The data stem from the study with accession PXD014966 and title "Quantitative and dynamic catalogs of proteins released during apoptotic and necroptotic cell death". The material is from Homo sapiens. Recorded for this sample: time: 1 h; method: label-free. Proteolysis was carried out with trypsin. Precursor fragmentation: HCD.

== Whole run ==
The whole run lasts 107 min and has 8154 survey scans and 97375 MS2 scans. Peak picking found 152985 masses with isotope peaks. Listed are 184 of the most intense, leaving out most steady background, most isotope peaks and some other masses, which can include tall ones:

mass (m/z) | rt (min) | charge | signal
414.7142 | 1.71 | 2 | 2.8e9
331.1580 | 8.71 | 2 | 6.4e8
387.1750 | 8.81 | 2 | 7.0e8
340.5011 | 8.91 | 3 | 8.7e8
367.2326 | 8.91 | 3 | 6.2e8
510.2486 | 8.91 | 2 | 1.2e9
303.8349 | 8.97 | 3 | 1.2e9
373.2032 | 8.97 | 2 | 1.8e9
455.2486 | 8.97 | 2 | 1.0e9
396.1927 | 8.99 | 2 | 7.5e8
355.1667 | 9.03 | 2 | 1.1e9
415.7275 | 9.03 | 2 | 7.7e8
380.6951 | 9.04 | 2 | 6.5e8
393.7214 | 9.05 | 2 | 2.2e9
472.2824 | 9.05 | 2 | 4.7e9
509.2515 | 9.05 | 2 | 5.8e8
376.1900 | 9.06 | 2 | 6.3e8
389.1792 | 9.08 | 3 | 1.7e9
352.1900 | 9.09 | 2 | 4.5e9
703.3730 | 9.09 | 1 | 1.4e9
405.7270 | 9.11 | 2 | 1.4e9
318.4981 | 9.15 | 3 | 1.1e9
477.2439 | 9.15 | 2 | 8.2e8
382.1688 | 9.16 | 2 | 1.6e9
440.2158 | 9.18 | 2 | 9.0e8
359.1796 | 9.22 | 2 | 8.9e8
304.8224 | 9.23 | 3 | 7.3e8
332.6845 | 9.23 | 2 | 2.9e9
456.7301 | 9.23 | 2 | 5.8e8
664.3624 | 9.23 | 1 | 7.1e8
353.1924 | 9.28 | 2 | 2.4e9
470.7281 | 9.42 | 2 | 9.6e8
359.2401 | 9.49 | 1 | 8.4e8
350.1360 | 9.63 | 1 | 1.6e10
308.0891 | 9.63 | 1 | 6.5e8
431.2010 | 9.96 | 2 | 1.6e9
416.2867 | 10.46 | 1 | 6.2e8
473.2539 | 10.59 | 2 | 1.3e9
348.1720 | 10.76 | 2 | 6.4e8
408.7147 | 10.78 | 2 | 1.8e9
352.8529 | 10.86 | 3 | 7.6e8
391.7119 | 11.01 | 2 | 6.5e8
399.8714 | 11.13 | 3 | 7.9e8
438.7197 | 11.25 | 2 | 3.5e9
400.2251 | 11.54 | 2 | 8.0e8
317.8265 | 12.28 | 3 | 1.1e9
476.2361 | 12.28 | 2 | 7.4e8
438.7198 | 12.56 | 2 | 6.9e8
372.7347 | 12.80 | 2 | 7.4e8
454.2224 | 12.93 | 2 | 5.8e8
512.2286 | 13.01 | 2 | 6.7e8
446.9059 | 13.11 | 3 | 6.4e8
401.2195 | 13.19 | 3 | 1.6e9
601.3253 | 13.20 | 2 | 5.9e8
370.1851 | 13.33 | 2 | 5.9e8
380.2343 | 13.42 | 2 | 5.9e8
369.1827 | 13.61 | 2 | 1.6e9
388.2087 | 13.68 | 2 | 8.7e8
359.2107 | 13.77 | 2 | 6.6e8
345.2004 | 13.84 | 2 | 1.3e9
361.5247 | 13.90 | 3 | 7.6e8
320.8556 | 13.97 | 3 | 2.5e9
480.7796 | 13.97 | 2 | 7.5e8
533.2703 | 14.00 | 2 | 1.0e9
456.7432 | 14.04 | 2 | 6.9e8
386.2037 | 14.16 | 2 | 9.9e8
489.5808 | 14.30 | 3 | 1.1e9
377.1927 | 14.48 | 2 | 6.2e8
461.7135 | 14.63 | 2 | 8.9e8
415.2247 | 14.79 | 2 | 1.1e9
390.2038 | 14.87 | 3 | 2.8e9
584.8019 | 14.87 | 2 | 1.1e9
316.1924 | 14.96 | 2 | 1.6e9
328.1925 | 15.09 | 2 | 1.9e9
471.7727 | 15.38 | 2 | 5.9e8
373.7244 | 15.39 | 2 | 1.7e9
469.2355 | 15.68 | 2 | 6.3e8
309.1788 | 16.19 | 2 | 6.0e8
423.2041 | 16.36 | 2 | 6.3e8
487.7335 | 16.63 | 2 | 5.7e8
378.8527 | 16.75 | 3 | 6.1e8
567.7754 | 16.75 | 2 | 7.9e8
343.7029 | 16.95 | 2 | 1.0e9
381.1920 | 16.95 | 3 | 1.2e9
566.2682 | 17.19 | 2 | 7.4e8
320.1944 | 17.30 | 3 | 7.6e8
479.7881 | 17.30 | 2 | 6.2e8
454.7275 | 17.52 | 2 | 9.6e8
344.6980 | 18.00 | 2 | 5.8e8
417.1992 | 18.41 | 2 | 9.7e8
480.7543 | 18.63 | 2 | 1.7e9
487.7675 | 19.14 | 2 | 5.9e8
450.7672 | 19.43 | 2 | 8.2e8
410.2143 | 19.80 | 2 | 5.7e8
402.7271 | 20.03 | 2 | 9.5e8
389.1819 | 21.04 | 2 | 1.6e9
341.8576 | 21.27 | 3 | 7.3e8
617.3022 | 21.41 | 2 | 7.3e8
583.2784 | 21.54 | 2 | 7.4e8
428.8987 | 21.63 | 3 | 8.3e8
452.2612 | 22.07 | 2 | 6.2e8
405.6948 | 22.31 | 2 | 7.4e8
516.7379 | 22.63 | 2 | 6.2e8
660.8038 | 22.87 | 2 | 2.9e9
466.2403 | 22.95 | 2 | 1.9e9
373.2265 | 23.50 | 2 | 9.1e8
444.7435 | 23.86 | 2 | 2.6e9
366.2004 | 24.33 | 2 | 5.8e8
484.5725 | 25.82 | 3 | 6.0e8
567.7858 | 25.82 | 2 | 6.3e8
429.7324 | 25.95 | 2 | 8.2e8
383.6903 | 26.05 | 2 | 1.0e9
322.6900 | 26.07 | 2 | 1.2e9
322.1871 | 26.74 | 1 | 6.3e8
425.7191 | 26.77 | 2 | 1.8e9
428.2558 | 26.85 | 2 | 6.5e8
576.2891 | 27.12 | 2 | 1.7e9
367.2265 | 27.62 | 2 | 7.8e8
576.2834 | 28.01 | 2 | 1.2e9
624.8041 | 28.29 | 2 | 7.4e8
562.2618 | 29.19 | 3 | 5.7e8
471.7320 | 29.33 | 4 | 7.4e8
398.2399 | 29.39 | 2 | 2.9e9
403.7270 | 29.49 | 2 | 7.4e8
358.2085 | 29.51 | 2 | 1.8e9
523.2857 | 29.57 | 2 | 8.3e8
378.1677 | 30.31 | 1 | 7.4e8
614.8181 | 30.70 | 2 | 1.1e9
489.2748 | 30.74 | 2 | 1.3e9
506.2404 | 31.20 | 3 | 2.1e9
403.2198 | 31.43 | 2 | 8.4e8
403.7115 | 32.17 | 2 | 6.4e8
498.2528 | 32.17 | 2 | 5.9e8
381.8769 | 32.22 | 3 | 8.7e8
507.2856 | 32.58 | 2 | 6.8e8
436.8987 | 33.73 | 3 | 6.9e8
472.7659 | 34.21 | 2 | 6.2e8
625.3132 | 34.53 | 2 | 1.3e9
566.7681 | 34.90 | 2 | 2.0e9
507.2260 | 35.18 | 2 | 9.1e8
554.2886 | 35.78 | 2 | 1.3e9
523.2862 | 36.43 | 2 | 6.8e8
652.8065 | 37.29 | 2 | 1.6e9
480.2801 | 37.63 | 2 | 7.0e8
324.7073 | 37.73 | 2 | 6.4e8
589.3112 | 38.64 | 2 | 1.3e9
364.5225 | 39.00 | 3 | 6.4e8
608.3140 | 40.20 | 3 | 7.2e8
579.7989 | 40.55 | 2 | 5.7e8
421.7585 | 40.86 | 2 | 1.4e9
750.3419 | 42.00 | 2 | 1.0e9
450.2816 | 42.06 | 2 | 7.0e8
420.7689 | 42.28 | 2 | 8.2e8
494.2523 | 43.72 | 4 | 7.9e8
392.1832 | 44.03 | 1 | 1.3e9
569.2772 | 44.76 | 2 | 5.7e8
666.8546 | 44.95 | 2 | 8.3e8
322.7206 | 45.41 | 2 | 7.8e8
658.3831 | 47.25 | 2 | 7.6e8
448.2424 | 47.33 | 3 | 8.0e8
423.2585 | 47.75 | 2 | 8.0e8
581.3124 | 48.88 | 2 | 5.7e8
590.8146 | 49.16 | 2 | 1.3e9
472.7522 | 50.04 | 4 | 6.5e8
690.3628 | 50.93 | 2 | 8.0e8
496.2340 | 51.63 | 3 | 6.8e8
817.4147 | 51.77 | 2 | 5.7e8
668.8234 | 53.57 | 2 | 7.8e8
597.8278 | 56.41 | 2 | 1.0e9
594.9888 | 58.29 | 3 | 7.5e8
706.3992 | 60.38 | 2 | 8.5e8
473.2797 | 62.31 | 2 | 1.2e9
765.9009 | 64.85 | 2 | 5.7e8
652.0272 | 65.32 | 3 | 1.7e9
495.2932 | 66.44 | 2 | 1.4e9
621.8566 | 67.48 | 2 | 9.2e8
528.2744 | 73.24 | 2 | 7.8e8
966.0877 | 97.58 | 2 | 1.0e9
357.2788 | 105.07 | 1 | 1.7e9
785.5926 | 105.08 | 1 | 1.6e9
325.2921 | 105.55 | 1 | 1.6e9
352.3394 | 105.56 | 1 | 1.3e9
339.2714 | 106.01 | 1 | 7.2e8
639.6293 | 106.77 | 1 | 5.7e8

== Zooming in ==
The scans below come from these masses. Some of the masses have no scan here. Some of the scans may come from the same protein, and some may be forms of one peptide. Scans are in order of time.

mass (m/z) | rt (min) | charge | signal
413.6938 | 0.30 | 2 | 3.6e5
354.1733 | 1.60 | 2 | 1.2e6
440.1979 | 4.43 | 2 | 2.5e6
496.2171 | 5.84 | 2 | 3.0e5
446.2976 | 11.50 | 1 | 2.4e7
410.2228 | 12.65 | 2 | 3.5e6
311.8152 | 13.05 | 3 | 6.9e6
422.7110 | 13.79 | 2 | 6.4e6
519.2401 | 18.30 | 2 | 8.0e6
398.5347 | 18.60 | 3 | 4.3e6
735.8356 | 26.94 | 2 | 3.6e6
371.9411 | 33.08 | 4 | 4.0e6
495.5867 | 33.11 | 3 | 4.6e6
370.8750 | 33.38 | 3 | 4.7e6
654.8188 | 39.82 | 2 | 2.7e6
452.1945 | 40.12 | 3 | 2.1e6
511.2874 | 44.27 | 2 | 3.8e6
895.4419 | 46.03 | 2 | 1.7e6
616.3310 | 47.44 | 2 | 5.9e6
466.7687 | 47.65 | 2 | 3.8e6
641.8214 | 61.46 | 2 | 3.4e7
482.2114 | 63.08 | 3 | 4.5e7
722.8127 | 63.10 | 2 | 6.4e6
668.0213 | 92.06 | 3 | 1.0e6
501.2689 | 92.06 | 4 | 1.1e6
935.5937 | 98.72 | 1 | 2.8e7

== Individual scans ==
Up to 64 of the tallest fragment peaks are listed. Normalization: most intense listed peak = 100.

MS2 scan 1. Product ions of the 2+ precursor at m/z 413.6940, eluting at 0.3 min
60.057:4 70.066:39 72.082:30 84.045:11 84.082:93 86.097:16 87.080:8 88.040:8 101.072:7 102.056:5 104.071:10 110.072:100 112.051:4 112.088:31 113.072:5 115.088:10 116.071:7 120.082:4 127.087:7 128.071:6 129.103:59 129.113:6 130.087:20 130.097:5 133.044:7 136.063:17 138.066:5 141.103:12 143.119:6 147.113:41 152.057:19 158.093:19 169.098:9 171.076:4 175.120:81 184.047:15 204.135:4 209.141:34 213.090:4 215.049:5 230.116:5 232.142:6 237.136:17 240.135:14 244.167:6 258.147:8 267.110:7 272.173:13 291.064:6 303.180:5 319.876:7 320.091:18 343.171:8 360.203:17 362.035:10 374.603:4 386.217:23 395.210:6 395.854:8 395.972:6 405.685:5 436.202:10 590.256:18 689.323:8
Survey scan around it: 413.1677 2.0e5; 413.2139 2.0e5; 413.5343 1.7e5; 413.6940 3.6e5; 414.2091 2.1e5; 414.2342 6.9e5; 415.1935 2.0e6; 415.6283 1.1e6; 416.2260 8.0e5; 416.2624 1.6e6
Best match: HVDDQGR (98%)
From: Rho GTPase-activating protein 12 (ARHGAP12, Q8IWW6)
What each peak is: 72.082: immonium V, 84.045: immonium Q-NH3, 88.040: immonium D, 101.072: immonium Q, 110.072: immonium H, 112.088: immonium R-NH3, 129.113: immonium R, 158.093: y1-NH3, 175.120: y1, 209.141: a2, 232.142: y2, 237.136: b2, 343.171: y3-NH3, 360.203: y3, 590.256: y5, 689.323: y6

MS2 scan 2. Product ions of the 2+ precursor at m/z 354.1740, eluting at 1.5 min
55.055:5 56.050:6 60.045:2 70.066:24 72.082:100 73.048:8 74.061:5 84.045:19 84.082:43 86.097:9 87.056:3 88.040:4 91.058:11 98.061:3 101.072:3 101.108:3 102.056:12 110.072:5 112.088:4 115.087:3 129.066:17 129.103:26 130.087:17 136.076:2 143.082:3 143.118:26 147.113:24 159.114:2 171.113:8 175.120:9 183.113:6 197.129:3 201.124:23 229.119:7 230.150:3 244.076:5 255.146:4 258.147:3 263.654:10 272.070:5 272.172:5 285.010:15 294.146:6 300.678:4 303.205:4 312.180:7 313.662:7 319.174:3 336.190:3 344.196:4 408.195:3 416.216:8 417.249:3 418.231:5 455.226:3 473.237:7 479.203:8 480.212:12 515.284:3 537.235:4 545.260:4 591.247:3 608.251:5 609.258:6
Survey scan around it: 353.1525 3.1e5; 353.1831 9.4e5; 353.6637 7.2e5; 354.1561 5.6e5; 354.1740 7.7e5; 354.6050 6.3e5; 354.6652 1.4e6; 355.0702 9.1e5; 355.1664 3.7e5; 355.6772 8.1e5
Best match: AVEGGM(ox)K (95%)
From: CD63 antigen (CD63, P08962)
What each peak is: 72.082: immonium V, 84.045: immonium E-H2O, 84.082: immonium K-NH3, 101.108: immonium K, 102.056: immonium E, 129.103: y1-H2O, 130.087: y1-NH3, 143.118: a2, 147.113: y1, 171.113: b2, 230.150: y2-CH4SO, 294.146: y2, 344.196: y4-CH4SO, 408.195: y4, 473.237: y5-CH4SO, 537.235: y5

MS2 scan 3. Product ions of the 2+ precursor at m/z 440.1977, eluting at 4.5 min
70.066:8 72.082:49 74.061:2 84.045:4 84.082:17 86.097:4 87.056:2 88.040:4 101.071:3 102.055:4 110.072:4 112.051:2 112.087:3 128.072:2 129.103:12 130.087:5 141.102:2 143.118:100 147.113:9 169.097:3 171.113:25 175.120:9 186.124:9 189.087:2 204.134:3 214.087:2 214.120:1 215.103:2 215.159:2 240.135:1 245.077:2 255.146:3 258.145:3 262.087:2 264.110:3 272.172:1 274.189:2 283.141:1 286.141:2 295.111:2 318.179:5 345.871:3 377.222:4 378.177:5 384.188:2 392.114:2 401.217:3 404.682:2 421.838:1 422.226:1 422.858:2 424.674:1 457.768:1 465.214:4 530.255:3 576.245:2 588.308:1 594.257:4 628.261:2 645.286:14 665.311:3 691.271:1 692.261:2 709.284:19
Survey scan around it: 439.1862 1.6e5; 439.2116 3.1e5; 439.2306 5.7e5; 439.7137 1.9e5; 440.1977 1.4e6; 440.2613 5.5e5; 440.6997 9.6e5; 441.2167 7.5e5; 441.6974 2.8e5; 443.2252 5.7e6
Best match: AVDEM(ox)NGK (99%)
From: Polyadenylate-binding protein 1 (PABPC1, P11940) (or a close relative)
What each peak is: 72.082: immonium V, 84.045: immonium E-H2O, 84.082: immonium K-NH3, 87.056: immonium N, 88.040: immonium D, 102.055: immonium E, 129.103: y1-H2O, 130.087: y1-NH3, 143.118: a2, 147.113: y1, 171.113: b2, 186.124: y2-H2O, 204.134: y2, 215.103: int. VD, 245.077: int. DE, 258.145: a3, 262.087: int. M(ox)N, 286.141: b3, 318.179: y3, 392.114: int. DEM(ox), 401.217: y4-CH4SO, 404.682: y7++, 465.214: y4, 530.255: y5-CH4SO, 576.245: y5-H2O, 594.257: y5, 645.286: y6-CH4SO, 691.271: y6-H2O, 692.261: y6-NH3, 709.284: y6

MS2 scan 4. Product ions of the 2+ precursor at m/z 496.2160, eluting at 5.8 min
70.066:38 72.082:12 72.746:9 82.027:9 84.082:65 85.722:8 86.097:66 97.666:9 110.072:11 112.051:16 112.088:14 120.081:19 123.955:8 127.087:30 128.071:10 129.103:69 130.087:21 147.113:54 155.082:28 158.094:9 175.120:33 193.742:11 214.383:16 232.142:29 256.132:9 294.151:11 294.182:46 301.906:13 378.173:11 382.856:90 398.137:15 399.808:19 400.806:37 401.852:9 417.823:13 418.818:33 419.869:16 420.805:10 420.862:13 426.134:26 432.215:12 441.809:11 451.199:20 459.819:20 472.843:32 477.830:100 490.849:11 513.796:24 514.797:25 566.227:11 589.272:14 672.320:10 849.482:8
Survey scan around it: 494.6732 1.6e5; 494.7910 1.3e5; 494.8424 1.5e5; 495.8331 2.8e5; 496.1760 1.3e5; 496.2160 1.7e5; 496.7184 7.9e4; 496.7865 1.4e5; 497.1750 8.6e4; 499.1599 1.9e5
Best match: GPTM(ox)QNDGR (98%)
From: Cell cycle progression protein 1 (CCPG1, Q9ULG6)
What each peak is: 70.066: immonium P, 112.088: immonium R-NH3, 127.087: a2, 155.082: b2, 158.094: y1-NH3, 175.120: y1, 232.142: y2, 256.132: b3, 589.272: y5

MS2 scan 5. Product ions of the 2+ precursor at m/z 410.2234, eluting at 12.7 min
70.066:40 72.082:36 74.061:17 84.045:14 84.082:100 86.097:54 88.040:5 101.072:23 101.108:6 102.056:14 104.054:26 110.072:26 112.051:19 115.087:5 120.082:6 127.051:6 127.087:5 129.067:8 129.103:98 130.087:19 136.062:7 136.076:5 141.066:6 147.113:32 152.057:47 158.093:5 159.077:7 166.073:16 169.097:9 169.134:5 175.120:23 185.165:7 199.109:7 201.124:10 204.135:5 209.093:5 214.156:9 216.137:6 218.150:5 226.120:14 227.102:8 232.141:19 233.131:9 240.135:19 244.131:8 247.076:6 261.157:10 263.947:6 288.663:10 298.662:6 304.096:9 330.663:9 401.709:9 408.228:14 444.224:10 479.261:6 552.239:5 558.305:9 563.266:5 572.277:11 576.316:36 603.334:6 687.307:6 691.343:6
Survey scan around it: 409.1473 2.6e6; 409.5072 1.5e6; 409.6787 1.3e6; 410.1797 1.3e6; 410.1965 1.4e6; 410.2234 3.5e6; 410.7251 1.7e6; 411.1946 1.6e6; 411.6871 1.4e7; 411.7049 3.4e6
Best match: KDPAFGGK (99%)
From: Nuclear receptor corepressor 1 (NCOR1, O75376)
What each peak is: 70.066: immonium P, 84.082: immonium K-NH3, 88.040: immonium D, 101.108: a1, 120.082: immonium F, 129.103: y1-H2O, 130.087: y1-NH3, 147.113: y1, 204.135: y2, 216.137: a2, 226.120: b2-H2O, 227.102: b2-NH3, 240.135: y5++, 244.131: b2, 261.157: y3, 288.663: y6++, 401.709: parent-NH3++, 408.228: y4, 479.261: y5, 576.316: y6, 691.343: y7

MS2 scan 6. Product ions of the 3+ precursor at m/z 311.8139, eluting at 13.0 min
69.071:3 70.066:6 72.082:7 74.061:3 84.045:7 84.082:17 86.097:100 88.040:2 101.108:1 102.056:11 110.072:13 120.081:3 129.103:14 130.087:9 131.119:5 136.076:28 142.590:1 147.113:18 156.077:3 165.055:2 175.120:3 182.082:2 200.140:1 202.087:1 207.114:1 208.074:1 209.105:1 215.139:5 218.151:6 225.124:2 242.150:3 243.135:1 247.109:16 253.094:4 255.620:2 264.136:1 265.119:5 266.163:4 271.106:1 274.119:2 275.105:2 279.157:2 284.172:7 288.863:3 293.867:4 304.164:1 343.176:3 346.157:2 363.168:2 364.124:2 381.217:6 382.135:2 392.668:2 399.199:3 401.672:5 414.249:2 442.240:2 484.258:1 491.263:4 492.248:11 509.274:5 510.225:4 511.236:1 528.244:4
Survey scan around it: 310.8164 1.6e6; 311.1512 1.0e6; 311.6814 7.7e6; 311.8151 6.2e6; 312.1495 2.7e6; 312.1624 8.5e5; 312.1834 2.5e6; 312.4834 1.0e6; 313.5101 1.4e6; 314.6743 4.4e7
Best match: LEYEDHK (95%)
From: Heterogeneous nuclear ribonucleoprotein Q (SYNCRIP, O60506) (or a close relative)
What each peak is: 74.061: y1++, 84.045: immonium E-H2O, 84.082: immonium K-NH3, 86.097: immonium L/I, 88.040: immonium D, 101.108: immonium K, 102.056: immonium E, 110.072: immonium H, 129.103: y1-H2O, 130.087: y1-NH3, 136.076: immonium Y, 142.590: y2++, 147.113: y1, 215.139: a2, 225.124: b2-H2O, 243.135: b2, 253.094: int. DH, 255.620: y4-H2O++, 266.163: y2-H2O, 284.172: y2, 346.157: y5++, 364.124: int. EDH-H2O, 382.135: int. EDH, 399.199: y3, 401.672: y6-H2O++, 528.244: y4

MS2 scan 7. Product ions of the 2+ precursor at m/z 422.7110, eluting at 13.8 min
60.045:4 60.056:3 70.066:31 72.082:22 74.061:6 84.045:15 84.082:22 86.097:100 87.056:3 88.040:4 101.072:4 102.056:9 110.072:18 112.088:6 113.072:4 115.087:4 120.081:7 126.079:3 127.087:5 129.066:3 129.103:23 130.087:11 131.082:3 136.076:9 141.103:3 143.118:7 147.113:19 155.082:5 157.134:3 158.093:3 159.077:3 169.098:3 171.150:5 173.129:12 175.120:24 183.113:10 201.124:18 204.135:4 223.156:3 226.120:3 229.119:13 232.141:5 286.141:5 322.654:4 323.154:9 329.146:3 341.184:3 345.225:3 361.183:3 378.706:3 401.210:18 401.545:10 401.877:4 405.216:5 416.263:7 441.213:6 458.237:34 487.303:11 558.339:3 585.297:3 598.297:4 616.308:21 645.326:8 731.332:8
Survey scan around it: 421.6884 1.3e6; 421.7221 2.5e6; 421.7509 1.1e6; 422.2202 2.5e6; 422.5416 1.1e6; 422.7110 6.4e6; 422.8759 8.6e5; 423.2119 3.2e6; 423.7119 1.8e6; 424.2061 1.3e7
Best match: LDGTPGER (99%)
From: Rho GTPase-activating protein 30 (ARHGAP30, Q7Z6I6)
What each peak is: 70.066: immonium P, 74.061: immonium T, 84.045: immonium E-H2O, 86.097: immonium L/I, 88.040: immonium D, 102.056: immonium E, 112.088: immonium R-NH3, 127.087: int. PG-CO, 131.082: int. GT-CO, 155.082: int. PG, 158.093: y1-NH3, 159.077: int. GT, 175.120: y1, 201.124: a2, 229.119: b2, 286.141: b3, 361.183: y3, 441.213: y4-NH3, 458.237: y4, 598.297: y6-H2O, 616.308: y6, 731.332: y7

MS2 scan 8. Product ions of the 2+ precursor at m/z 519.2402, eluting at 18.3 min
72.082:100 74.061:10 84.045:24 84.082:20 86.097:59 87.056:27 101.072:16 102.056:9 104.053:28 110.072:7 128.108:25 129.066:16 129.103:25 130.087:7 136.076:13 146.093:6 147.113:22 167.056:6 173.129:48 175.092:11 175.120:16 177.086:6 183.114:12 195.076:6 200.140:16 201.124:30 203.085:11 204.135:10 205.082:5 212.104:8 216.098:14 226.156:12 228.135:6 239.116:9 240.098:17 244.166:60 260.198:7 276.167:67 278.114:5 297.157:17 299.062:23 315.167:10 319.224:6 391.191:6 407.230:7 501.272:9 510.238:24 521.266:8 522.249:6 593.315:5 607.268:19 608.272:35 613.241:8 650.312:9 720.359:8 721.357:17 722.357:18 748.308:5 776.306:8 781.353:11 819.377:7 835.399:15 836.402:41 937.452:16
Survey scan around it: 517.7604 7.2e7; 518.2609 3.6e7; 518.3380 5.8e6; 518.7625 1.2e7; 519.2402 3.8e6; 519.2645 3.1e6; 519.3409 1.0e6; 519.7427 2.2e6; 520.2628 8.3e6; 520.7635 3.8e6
Best match: QQMENYPK (99%)
From: CD63 antigen (CD63, P08962)
What each peak is: 84.045: immonium E-H2O, 84.082: immonium K-NH3, 87.056: immonium N, 101.072: a1, 102.056: immonium E, 104.053: immonium M, 129.103: y1-H2O, 130.087: y1-NH3, 136.076: immonium Y, 147.113: y1, 226.156: y2-H2O, 239.116: b2-H2O, 240.098: b2-NH3, 244.166: y2, 407.230: y3, 510.238: parent-H2O++, 521.266: y4, 613.241: b5-H2O, 650.312: y5, 776.306: b6-H2O, 781.353: y6

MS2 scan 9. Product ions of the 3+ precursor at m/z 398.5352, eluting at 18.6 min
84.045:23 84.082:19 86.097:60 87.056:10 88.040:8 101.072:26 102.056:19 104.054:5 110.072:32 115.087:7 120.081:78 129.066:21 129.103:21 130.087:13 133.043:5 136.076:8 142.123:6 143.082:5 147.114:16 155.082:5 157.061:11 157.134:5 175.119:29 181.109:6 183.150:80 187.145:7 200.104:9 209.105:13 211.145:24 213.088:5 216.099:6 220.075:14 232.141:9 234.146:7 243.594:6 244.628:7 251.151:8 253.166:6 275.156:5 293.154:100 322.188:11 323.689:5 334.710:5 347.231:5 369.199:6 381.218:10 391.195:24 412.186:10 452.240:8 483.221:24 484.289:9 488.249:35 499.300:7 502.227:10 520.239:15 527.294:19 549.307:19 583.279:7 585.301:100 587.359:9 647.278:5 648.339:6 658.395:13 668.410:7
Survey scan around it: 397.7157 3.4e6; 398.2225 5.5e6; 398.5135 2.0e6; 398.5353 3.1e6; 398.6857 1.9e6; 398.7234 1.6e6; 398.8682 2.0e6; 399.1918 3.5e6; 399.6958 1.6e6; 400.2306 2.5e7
Best match: LRQEFESER (98%)
From: Rho GTPase-activating protein 30 (ARHGAP30, Q7Z6I6)
What each peak is: 84.045: immonium E-H2O, 86.097: immonium L/I, 101.072: immonium Q, 102.056: immonium E, 120.081: immonium F, 175.119: y1, 253.166: b2-NH3, 381.218: b3-NH3, 391.195: y3, 499.300: a4, 502.227: y4-H2O, 520.239: y4, 527.294: b4

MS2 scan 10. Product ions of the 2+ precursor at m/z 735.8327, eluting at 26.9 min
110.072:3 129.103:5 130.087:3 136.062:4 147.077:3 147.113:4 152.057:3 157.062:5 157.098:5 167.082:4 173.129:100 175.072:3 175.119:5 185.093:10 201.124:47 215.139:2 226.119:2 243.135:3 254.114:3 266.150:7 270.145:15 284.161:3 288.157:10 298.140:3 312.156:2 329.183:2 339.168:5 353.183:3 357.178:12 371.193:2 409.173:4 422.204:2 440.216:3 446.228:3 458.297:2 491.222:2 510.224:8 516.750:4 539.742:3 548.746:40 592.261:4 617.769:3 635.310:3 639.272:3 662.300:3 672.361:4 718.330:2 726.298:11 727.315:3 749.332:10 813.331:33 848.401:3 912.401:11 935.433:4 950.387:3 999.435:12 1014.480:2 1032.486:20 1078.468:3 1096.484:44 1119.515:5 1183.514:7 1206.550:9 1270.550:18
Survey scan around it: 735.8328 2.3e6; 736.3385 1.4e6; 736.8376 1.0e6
Best match: SISSPSVSSETM(ox)DK (99%)
From: E3 SUMO-protein ligase RanBP2 (RANBP2, P49792)
What each peak is: 129.103: y1-H2O, 130.087: y1-NH3, 147.077: int. SS-CO, 147.113: y1, 157.062: int. SS-H2O, 157.098: int. SP-CO, 167.082: int. SP-H2O, 173.129: a2, 175.072: int. SS, 185.093: int. SP, 201.124: b2, 266.150: int. PSV-H2O, 270.145: b3-H2O, 284.161: int. PSV, 288.157: b3, 357.178: b4-H2O, 371.193: int. SPSV, 409.173: y3, 446.228: y4-CH4SO, 510.224: y4, 516.750: y10-CH4SO++, 539.742: y10-H2O++, 548.746: y10++, 592.261: y11++, 639.272: y5, 662.300: y6-CH4SO, 726.298: y6, 749.332: y7-CH4SO, 813.331: y7, 848.401: y8-CH4SO, 912.401: y8, 935.433: y9-CH4SO, 999.435: y9, 1032.486: y10-CH4SO, 1078.468: y10-H2O, 1096.484: y10, 1119.515: y11-CH4SO, 1183.514: y11, 1206.550: y12-CH4SO, 1270.550: y12

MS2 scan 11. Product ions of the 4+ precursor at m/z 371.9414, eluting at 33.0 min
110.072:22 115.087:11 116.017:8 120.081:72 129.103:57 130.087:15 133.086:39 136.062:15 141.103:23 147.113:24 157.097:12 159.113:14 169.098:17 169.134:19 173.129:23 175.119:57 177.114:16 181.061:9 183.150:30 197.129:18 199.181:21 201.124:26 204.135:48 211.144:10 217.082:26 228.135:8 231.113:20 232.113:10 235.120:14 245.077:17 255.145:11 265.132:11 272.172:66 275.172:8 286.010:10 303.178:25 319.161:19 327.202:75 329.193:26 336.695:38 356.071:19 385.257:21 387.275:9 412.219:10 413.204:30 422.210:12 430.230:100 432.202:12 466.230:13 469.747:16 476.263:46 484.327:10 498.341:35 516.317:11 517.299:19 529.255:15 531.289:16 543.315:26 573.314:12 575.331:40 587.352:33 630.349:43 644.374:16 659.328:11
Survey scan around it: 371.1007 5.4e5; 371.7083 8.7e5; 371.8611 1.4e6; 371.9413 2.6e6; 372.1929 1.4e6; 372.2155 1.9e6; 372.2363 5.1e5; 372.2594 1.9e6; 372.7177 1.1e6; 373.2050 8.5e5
Best match: PHSSLHPSIPC(cam)PR (99%)
From: Stimulator of interferon genes protein (STING1, Q86WV6)
What each peak is: 110.072: immonium H, 175.119: y1, 235.120: b2, 255.145: y2-NH3, 265.132: y4++, 272.172: y2, 413.204: b8-H2O++, 422.210: b8++, 432.202: y3, 469.747: b9-H2O++, 529.255: y4, 659.328: b6

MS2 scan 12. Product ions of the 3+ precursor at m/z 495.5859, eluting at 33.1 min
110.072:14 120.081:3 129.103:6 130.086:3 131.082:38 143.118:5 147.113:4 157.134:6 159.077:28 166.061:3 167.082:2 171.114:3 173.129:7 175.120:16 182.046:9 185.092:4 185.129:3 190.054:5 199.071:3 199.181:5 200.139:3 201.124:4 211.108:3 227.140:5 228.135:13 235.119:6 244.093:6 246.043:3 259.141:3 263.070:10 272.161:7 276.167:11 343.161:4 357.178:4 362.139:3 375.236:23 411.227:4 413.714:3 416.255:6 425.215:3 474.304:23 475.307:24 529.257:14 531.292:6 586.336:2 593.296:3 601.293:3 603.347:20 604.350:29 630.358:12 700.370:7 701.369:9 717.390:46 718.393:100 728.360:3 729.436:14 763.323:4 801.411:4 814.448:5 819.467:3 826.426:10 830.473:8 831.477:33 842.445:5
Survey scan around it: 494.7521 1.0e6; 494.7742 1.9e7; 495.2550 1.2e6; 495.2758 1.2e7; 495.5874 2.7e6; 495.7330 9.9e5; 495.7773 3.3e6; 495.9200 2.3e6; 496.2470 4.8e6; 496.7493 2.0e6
Same neutral mass as scan 11, in a different charge state and at about the same time. Recurring here: that scan's b2, y1 and y4.
Best match: PHSSLHPSIPC(cam)PR (55%); alternatively AGDVASAAAARFYSK (5%)
From: Stimulator of interferon genes protein (STING1, Q86WV6), if the peptide is right
What each peak is (best match): 110.072: immonium H, 175.120: y1, 235.119: b2, 413.714: y7++, 529.257: y4, 826.426: y7
Likely co-fragmented peptide: SAINEVVTR, charge 2, m/z 494.77; its peaks: 159.077: b2, 272.161: b3, 276.167: y2, 375.236: y3, 474.304: y4, 603.347: y5, 717.390: y6, 830.473: y7

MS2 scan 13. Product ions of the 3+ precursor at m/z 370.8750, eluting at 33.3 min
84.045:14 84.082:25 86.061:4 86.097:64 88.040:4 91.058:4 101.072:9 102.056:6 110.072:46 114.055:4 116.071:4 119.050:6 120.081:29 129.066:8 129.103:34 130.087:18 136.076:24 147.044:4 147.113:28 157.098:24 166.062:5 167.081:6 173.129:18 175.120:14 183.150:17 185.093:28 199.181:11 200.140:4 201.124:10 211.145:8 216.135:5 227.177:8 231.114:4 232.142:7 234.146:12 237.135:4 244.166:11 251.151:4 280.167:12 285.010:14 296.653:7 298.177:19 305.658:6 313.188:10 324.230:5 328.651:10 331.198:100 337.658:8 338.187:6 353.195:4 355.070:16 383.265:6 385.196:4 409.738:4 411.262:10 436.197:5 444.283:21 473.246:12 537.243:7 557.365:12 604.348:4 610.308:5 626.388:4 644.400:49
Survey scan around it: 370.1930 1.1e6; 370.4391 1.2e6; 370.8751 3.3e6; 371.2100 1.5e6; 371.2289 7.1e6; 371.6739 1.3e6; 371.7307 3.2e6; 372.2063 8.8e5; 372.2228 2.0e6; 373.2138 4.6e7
Best match: PLLLHTGM(ox)GR (80%)
From: NIF3-like protein 1 (NIF3L1, Q9GZT8), if the peptide is right
What each peak is: 86.097: immonium L/I, 110.072: immonium H, 175.120: y1, 183.150: a2, 211.145: b2, 232.142: y2, 305.658: y6-CH4SO++, 324.230: b3, 328.651: y6-H2O++, 337.658: y6++, 385.196: y7-H2O++, 436.197: y4, 473.246: y5-CH4SO, 537.243: y5, 610.308: y6-CH4SO

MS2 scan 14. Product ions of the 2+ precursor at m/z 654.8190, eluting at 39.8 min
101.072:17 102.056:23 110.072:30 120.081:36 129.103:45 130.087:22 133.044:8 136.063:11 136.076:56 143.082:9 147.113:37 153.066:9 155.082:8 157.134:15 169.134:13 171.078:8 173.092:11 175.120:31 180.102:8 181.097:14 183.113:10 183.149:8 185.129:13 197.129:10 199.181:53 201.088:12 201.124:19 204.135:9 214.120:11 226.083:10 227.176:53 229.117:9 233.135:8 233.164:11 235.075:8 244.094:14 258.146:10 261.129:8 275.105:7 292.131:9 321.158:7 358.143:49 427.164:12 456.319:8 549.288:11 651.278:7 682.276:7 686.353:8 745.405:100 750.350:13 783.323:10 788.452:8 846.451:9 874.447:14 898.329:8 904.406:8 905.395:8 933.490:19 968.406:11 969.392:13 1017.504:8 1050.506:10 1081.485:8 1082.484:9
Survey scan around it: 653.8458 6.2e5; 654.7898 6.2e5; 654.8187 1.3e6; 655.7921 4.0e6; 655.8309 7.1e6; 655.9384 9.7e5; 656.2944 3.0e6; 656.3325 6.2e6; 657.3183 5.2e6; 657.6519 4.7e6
Best match: EVM(ox)STPVTC(cam)LR (99%)
From: H(+)/Cl(-) exchange transporter 7 (CLCN7, P51798)
What each peak is: 102.056: a1, 133.044: immonium C(cam), 175.120: y1, 201.124: a2, 229.117: b2, 358.143: b3-H2O, 549.288: y4, 745.405: y6, 846.451: y7, 933.490: y8

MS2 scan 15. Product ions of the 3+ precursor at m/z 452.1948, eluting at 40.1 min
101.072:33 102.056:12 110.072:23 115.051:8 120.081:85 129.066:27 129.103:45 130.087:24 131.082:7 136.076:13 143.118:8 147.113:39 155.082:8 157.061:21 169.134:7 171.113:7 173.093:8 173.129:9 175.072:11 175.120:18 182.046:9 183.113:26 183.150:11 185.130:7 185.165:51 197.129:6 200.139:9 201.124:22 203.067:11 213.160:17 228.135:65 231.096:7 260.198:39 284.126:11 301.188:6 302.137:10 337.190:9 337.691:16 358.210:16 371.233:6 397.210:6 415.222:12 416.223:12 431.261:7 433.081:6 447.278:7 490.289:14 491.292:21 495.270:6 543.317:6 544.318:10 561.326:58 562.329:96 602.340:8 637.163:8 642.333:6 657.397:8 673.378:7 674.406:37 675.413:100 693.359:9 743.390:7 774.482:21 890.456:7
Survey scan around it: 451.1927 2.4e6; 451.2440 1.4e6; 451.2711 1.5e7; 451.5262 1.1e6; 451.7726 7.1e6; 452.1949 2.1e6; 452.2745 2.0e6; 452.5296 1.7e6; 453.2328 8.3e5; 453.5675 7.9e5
Best match: SDDM(ox)FTFHGPGK (99%)
From: E3 SUMO-protein ligase RanBP2 (RANBP2, P49792)
What each peak is: 110.072: immonium H, 120.081: immonium F, 129.103: y1-H2O, 130.087: y1-NH3, 147.113: y1, 175.072: a2, 203.067: b2, 301.188: y3, 358.210: y4, 495.270: y5, 642.333: y6, 743.390: y7, 890.456: y8

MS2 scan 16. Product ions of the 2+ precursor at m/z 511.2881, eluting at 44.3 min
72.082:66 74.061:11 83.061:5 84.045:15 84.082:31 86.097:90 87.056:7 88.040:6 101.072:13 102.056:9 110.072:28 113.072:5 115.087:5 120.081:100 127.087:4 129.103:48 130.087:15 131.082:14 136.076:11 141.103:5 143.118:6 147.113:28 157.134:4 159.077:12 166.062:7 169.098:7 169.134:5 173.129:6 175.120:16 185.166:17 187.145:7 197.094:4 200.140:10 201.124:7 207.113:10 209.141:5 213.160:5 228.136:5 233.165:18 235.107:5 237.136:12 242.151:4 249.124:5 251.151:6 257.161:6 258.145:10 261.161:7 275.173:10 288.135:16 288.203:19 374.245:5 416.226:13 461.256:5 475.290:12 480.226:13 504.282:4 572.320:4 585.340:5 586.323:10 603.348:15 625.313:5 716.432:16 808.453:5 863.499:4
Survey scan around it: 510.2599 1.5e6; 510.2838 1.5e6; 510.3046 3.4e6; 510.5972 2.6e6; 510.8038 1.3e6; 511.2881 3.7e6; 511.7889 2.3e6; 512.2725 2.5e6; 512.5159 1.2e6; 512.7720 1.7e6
Best match: ASFLQTVQK (99%)
From: Evolutionarily conserved signaling intermediate in Toll pathway, mitochondrial (ECSIT, Q9BQ95)
What each peak is: 72.082: immonium V, 74.061: immonium T, 84.045: immonium Q-NH3, 84.082: immonium K-NH3, 86.097: immonium L/I, 101.072: immonium Q, 120.081: immonium F, 129.103: y1-H2O, 130.087: y1-NH3, 131.082: a2, 147.113: y1, 159.077: b2, 173.129: int. TV-CO, 200.140: int. VQ-CO, 201.124: int. TV, 207.113: int. SF-CO, 228.136: int. VQ, 233.165: int. FL-CO, 235.107: int. SF, 242.151: int. LQ, 257.161: y2-H2O, 258.145: y2-NH3, 261.161: int. FL, 275.173: y2, 288.135: b3-H2O, 374.245: y3, 475.290: y4, 585.340: y5-H2O, 586.323: y5-NH3, 603.348: y5, 716.432: y6, 863.499: y7

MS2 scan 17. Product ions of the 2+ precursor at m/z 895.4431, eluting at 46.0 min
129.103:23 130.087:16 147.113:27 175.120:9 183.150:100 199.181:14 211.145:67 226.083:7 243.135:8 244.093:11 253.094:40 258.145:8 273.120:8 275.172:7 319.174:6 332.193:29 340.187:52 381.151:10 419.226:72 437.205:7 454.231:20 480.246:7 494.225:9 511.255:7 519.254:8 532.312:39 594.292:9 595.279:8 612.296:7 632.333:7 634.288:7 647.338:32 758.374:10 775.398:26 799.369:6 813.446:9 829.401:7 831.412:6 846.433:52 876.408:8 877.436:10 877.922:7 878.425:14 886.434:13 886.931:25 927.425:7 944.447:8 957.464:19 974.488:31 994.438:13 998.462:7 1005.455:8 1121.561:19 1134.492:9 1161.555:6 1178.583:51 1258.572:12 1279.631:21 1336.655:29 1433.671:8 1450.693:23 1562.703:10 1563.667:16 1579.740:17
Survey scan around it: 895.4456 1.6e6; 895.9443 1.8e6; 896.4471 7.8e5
Best match: PLENGTGFQAQDISGQK (99%)
From: E3 SUMO-protein ligase RanBP2 (RANBP2, P49792)
What each peak is: 129.103: y1-H2O, 130.087: y1-NH3, 147.113: y1, 183.150: a2, 211.145: b2, 226.083: int. EN-H2O, 243.135: int. LE, 244.093: int. EN, 258.145: y2-NH3, 273.120: int. NGT, 275.172: y2, 332.193: y3, 340.187: b3, 419.226: y4, 437.205: b4-NH3, 454.231: b4, 494.225: b5-NH3, 511.255: b5, 532.312: y5, 594.292: b6-H2O, 595.279: b6-NH3, 612.296: b6, 647.338: y6, 758.374: y7-NH3, 775.398: y7, 799.369: b8-NH3, 829.401: y8-NH3, 846.433: y8, 886.434: parent-H2O++, 886.931: parent-NH3++, 927.425: b9-NH3, 944.447: b9, 957.464: y9-NH3, 974.488: y9, 998.462: b10-NH3, 1121.561: y10, 1161.555: y11-NH3, 1178.583: y11, 1258.572: b12, 1279.631: y12, 1336.655: y13, 1433.671: y14-NH3, 1450.693: y14, 1562.703: y15-NH3, 1579.740: y15

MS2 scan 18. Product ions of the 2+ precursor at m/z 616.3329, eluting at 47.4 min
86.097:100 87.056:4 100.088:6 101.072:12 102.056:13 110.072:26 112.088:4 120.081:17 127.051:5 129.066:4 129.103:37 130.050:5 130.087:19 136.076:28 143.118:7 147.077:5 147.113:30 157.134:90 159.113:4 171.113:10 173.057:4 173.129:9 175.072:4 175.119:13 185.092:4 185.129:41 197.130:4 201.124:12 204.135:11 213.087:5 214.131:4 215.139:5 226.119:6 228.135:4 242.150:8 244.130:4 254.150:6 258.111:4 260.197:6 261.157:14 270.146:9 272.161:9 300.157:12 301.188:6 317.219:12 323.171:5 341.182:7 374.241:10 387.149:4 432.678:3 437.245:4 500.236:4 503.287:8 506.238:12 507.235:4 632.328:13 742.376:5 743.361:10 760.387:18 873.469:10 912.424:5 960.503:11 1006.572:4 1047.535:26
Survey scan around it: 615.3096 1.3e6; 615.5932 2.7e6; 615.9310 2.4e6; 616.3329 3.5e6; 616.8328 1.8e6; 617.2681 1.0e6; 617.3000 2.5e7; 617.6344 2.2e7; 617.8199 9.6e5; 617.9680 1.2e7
Best match: ALSSLQEELNK (99%)
From: Cell cycle progression protein 1 (CCPG1, Q9ULG6)
What each peak is: 86.097: immonium L/I, 87.056: immonium N, 101.072: immonium Q, 102.056: immonium E, 129.103: y1-H2O, 130.087: y1-NH3, 147.077: int. SS-CO, 147.113: y1, 157.134: a2, 173.129: int. LS-CO, 175.072: int. SS, 185.129: b2, 201.124: int. LS, 228.135: int. LN, 242.150: int. LQ, 244.130: y2-NH3, 254.150: b3-H2O, 258.111: int. QE, 261.157: y2, 272.161: b3, 341.182: b4-H2O, 374.241: y3, 387.149: int. QEE, 500.236: int. LQEE, 503.287: y4, 632.328: y5, 742.376: y6-H2O, 743.361: y6-NH3, 760.387: y6, 873.469: y7, 960.503: y8, 1047.535: y9

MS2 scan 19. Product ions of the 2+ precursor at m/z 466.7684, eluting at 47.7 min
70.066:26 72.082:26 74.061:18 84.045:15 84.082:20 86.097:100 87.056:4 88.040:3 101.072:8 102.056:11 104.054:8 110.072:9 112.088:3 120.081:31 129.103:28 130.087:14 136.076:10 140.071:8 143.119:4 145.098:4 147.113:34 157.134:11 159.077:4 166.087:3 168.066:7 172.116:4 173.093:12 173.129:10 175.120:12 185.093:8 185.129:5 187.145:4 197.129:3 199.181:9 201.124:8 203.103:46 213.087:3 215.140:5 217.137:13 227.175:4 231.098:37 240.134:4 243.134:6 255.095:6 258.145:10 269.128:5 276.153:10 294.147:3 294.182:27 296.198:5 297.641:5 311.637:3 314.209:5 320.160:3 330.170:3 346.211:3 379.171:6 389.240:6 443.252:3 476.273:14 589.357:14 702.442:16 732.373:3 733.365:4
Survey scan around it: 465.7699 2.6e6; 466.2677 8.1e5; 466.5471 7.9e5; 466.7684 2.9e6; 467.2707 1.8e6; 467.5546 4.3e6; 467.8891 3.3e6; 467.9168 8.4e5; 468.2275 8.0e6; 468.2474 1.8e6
Best match: TEILSLEK (99%)
From: NIF3-like protein 1 (NIF3L1, Q9GZT8)
What each peak is: 74.061: a1, 84.045: immonium E-H2O, 84.082: immonium K-NH3, 86.097: immonium L/I, 102.056: immonium E, 129.103: y1-H2O, 130.087: y1-NH3, 147.113: y1, 173.129: int. LS-CO, 199.181: int. IL-CO, 201.124: int. LS, 203.103: a2, 213.087: b2-H2O, 215.140: int. EI-CO, 227.175: int. IL, 231.098: b2, 243.134: int. EI, 258.145: y2-H2O, 276.153: y2, 296.198: int. ILS-H2O, 314.209: int. ILS, 330.170: int. SLE, 389.240: y3, 443.252: int. EILS, 476.273: y4, 589.357: y5, 702.442: y6

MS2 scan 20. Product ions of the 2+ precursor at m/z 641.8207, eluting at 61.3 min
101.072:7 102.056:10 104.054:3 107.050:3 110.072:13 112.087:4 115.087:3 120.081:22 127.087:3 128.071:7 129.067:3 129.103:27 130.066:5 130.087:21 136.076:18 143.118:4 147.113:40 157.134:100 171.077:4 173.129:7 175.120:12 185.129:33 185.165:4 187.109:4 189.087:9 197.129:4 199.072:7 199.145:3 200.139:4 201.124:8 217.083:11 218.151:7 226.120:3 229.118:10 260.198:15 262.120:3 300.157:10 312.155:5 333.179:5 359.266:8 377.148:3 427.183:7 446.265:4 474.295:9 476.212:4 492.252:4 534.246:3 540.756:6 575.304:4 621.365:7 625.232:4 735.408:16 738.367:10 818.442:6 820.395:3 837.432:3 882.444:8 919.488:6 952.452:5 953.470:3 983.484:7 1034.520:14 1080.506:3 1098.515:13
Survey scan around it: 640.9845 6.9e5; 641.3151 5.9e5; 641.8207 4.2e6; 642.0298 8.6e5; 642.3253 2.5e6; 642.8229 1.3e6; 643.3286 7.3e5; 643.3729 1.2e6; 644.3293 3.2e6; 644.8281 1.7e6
Best match: ALDTM(ox)NFDVIK (99%)
From: Polyadenylate-binding protein 1 (PABPC1, P11940) (or a close relative)
What each peak is: 104.054: immonium M, 120.081: immonium F, 129.103: y1-H2O, 130.087: y1-NH3, 147.113: y1, 157.134: a2, 185.129: b2, 201.124: int. LD-CO, 229.118: int. LD, 260.198: y2, 262.120: int. NF, 300.157: b3, 359.266: y3, 377.148: int. NFD, 474.295: y4, 476.212: int. NFDV, 492.252: y8++, 540.756: y9-H2O++, 621.365: y5, 735.408: y6, 818.442: y7-CH4SO, 882.444: y7, 919.488: y8-CH4SO, 983.484: y8, 1034.520: y9-CH4SO, 1080.506: y9-H2O, 1098.515: y9
Likely co-fragmented peptide: ESLDVYELDAK, charge 2, m/z 641.32; its peaks: 217.083: b2, 218.151: y2, 333.179: y3, 446.265: y4, 575.304: y5, 738.367: y6

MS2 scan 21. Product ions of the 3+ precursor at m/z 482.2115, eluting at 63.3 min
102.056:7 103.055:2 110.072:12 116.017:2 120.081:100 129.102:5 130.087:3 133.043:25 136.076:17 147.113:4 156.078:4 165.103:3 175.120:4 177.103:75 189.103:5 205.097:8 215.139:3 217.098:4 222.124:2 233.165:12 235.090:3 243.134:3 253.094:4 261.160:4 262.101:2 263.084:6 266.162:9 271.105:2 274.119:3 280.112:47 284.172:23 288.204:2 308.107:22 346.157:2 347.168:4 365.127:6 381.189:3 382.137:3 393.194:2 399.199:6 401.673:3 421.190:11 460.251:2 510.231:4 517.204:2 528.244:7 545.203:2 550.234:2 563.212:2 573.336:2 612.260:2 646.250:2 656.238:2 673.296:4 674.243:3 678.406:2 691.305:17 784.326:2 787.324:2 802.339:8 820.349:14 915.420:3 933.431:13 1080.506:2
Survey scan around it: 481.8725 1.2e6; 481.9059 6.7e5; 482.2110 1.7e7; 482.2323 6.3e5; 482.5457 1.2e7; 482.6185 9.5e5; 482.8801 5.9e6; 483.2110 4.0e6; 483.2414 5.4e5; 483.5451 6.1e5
Compared with scan 6, this peptide measures about 511.19 Da heavier. Shared peaks include scan 6's y1, y2, y3, y4 and y5++.
Best match: GFC(cam)FLEYEDHK (99%)
From: Heterogeneous nuclear ribonucleoprotein Q (SYNCRIP, O60506) (or a close relative)
What each peak is: 102.056: immonium E, 110.072: immonium H, 120.081: immonium F, 129.102: y1-H2O, 130.087: y1-NH3, 133.043: immonium C(cam), 136.076: immonium Y, 147.113: y1, 177.103: a2, 205.097: b2, 215.139: int. LE-CO, 233.165: int. FL-CO, 243.134: int. LE, 253.094: int. DH, 261.160: int. FL, 266.162: y2-H2O, 280.112: int. FC(cam)-CO, 284.172: y2, 308.107: int. FC(cam), 346.157: y5++, 365.127: b3, 381.189: y3-H2O, 382.137: int. EDH, 399.199: y3, 401.673: y6-H2O++, 421.190: int. C(cam)FL, 510.231: y4-H2O, 528.244: y4, 545.203: int. YEDH, 550.234: int. C(cam)FLE, 612.260: y9-NH3++, 673.296: y5-H2O, 691.305: y5, 802.339: y6-H2O, 820.349: y6, 915.420: y7-H2O, 933.431: y7, 1080.506: y8

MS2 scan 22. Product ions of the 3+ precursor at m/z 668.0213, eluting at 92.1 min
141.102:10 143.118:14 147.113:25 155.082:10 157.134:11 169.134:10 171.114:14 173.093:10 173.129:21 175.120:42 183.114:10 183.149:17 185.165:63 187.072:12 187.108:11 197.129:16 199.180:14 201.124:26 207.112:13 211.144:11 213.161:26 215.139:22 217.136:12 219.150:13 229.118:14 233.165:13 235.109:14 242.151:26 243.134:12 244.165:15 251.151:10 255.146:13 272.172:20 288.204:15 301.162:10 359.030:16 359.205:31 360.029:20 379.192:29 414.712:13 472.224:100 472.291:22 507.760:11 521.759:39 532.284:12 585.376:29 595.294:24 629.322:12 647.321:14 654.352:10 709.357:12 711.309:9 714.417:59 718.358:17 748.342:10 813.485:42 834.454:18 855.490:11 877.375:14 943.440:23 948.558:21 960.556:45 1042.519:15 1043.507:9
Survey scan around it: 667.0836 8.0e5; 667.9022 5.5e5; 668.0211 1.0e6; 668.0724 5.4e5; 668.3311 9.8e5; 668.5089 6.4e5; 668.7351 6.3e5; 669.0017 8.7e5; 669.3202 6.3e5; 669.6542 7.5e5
Best match: HSHGPLQADVFVELLSPR (99%)
From: Bromodomain adjacent to zinc finger domain protein 1A (BAZ1A, Q9NRL2)
What each peak is: 155.082: int. GP, 173.129: int. LS-CO, 175.120: y1, 183.114: int. LS-H2O, 183.149: int. PL-CO, 187.072: int. AD, 201.124: int. LS, 211.144: int. PL, 215.139: int. EL-CO, 229.118: int. VE, 242.151: int. LQ, 243.134: int. EL, 255.146: y2-NH3, 272.172: y2, 359.205: y3, 379.192: b7++, 414.712: b8++, 472.224: b9++, 472.291: y4, 521.759: b10++, 585.376: y5, 595.294: b11++, 629.322: b6, 709.357: b13++, 714.417: y6, 813.485: y7, 943.440: b9, 960.556: y8, 1042.519: b10

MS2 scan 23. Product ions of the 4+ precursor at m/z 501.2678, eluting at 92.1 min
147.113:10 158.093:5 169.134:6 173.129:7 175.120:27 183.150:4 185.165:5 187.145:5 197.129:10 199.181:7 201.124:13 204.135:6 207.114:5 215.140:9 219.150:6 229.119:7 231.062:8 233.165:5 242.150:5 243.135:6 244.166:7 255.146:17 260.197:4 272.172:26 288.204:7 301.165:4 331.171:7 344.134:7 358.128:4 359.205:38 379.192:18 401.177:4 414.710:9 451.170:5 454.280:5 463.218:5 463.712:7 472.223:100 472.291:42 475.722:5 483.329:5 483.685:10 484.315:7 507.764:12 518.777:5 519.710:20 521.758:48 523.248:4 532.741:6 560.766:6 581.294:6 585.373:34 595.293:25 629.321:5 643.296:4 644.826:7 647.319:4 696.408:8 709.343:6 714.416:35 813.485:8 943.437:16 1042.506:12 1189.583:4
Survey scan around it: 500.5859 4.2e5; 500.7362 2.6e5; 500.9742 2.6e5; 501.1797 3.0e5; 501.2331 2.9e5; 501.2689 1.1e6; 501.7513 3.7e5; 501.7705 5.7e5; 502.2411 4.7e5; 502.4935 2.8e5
Same neutral mass as scan 22, at another charge and at about the same time. Shared peaks include scan 22's b13++, y1, y2, y3, y4, y5, y6 and y7.
Best match: HSHGPLQADVFVELLSPR (99%)
From: Bromodomain adjacent to zinc finger domain protein 1A (BAZ1A, Q9NRL2)
What each peak is: 158.093: y1-NH3, 173.129: int. LS-CO, 175.120: y1, 201.124: int. LS, 215.140: int. EL-CO, 229.119: int. VE, 242.150: int. LQ, 243.135: int. EL, 255.146: y2-NH3, 272.172: y2, 359.205: y3, 379.192: b7++, 414.710: b8++, 454.280: y4-H2O, 463.218: b9-H2O++, 463.712: b9-NH3++, 472.223: b9++, 472.291: y4, 521.758: b10++, 585.373: y5, 595.293: b11++, 629.321: b6, 644.826: b12++, 696.408: y6-H2O, 709.343: b13++, 714.416: y6, 813.485: y7, 943.437: b9, 1042.506: b10, 1189.583: b11

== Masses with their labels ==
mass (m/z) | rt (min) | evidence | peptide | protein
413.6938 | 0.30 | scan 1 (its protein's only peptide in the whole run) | HVDDQGR | ARHGAP12 (rests on one peptide)
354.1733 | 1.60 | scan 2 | AVEGGM(ox)K | CD63
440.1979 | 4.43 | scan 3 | AVDEM(ox)NGK | PABPC1 (or a close relative)
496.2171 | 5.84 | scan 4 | GPTM(ox)QNDGR | CCPG1
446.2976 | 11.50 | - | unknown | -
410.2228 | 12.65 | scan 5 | KDPAFGGK | NCOR1
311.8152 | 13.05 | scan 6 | LEYEDHK | SYNCRIP (or a close relative)
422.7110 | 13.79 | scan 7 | LDGTPGER | ARHGAP30
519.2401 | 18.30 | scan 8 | QQMENYPK | CD63
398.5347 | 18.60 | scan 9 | LRQEFESER | ARHGAP30
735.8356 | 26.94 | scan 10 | SISSPSVSSETM(ox)DK | RANBP2
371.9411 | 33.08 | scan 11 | PHSSLHPSIPC(cam)PR | STING1
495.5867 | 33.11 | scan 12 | PHSSLHPSIPC(cam)PR (uncertain) | STING1, if the peptide is right
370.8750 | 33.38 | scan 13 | PLLLHTGM(ox)GR (uncertain) | NIF3L1, if the peptide is right
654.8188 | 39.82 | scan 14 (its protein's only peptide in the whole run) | EVM(ox)STPVTC(cam)LR | CLCN7 (rests on one peptide)
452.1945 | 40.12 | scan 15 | SDDM(ox)FTFHGPGK | RANBP2
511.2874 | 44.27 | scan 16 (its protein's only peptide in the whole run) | ASFLQTVQK | ECSIT (rests on one peptide)
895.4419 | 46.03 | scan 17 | PLENGTGFQAQDISGQK | RANBP2
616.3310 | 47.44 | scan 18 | ALSSLQEELNK | CCPG1
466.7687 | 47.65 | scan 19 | TEILSLEK | NIF3L1
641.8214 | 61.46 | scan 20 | ALDTM(ox)NFDVIK | PABPC1 (or a close relative)
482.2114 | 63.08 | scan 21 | GFC(cam)FLEYEDHK | SYNCRIP (or a close relative)
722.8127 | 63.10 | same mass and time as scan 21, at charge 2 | GFC(cam)FLEYEDHK | SYNCRIP (or a close relative)
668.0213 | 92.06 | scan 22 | HSHGPLQADVFVELLSPR | BAZ1A
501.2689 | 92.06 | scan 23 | HSHGPLQADVFVELLSPR | BAZ1A
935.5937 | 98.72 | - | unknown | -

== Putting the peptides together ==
- Scans 2 and 8: 2 peptides of CD63 antigen (CD63, P08962). These scans cover residues 2-8 and 121-128 of its 238 residues.
- Scans 3 and 20: 2 peptides of Polyadenylate-binding protein 1 (PABPC1, P11940). These scans cover residues 68-78 and 247-254 of its 636 residues. Each could also come from a close relative.
- Scans 4 and 18: 2 peptides of Cell cycle progression protein 1 (CCPG1, Q9ULG6). These scans cover residues 320-330 and 585-593 of its 757 residues.
- Scans 6 and 21: 2 peptides of Heterogeneous nuclear ribonucleoprotein Q (SYNCRIP, O60506). These scans cover residues 287-297 of its 623 residues. Each could also come from a close relative.
- Scans 7 and 9: 2 peptides of Rho GTPase-activating protein 30 (ARHGAP30, Q7Z6I6). These scans cover residues 66-74 and 971-978 of its 1101 residues.
- Scans 10, 15 and 17: 3 peptides of E3 SUMO-protein ligase RanBP2 (RANBP2, P49792). These scans cover residues 1128-1139, 1915-1931 and 2802-2815 of its 3224 residues.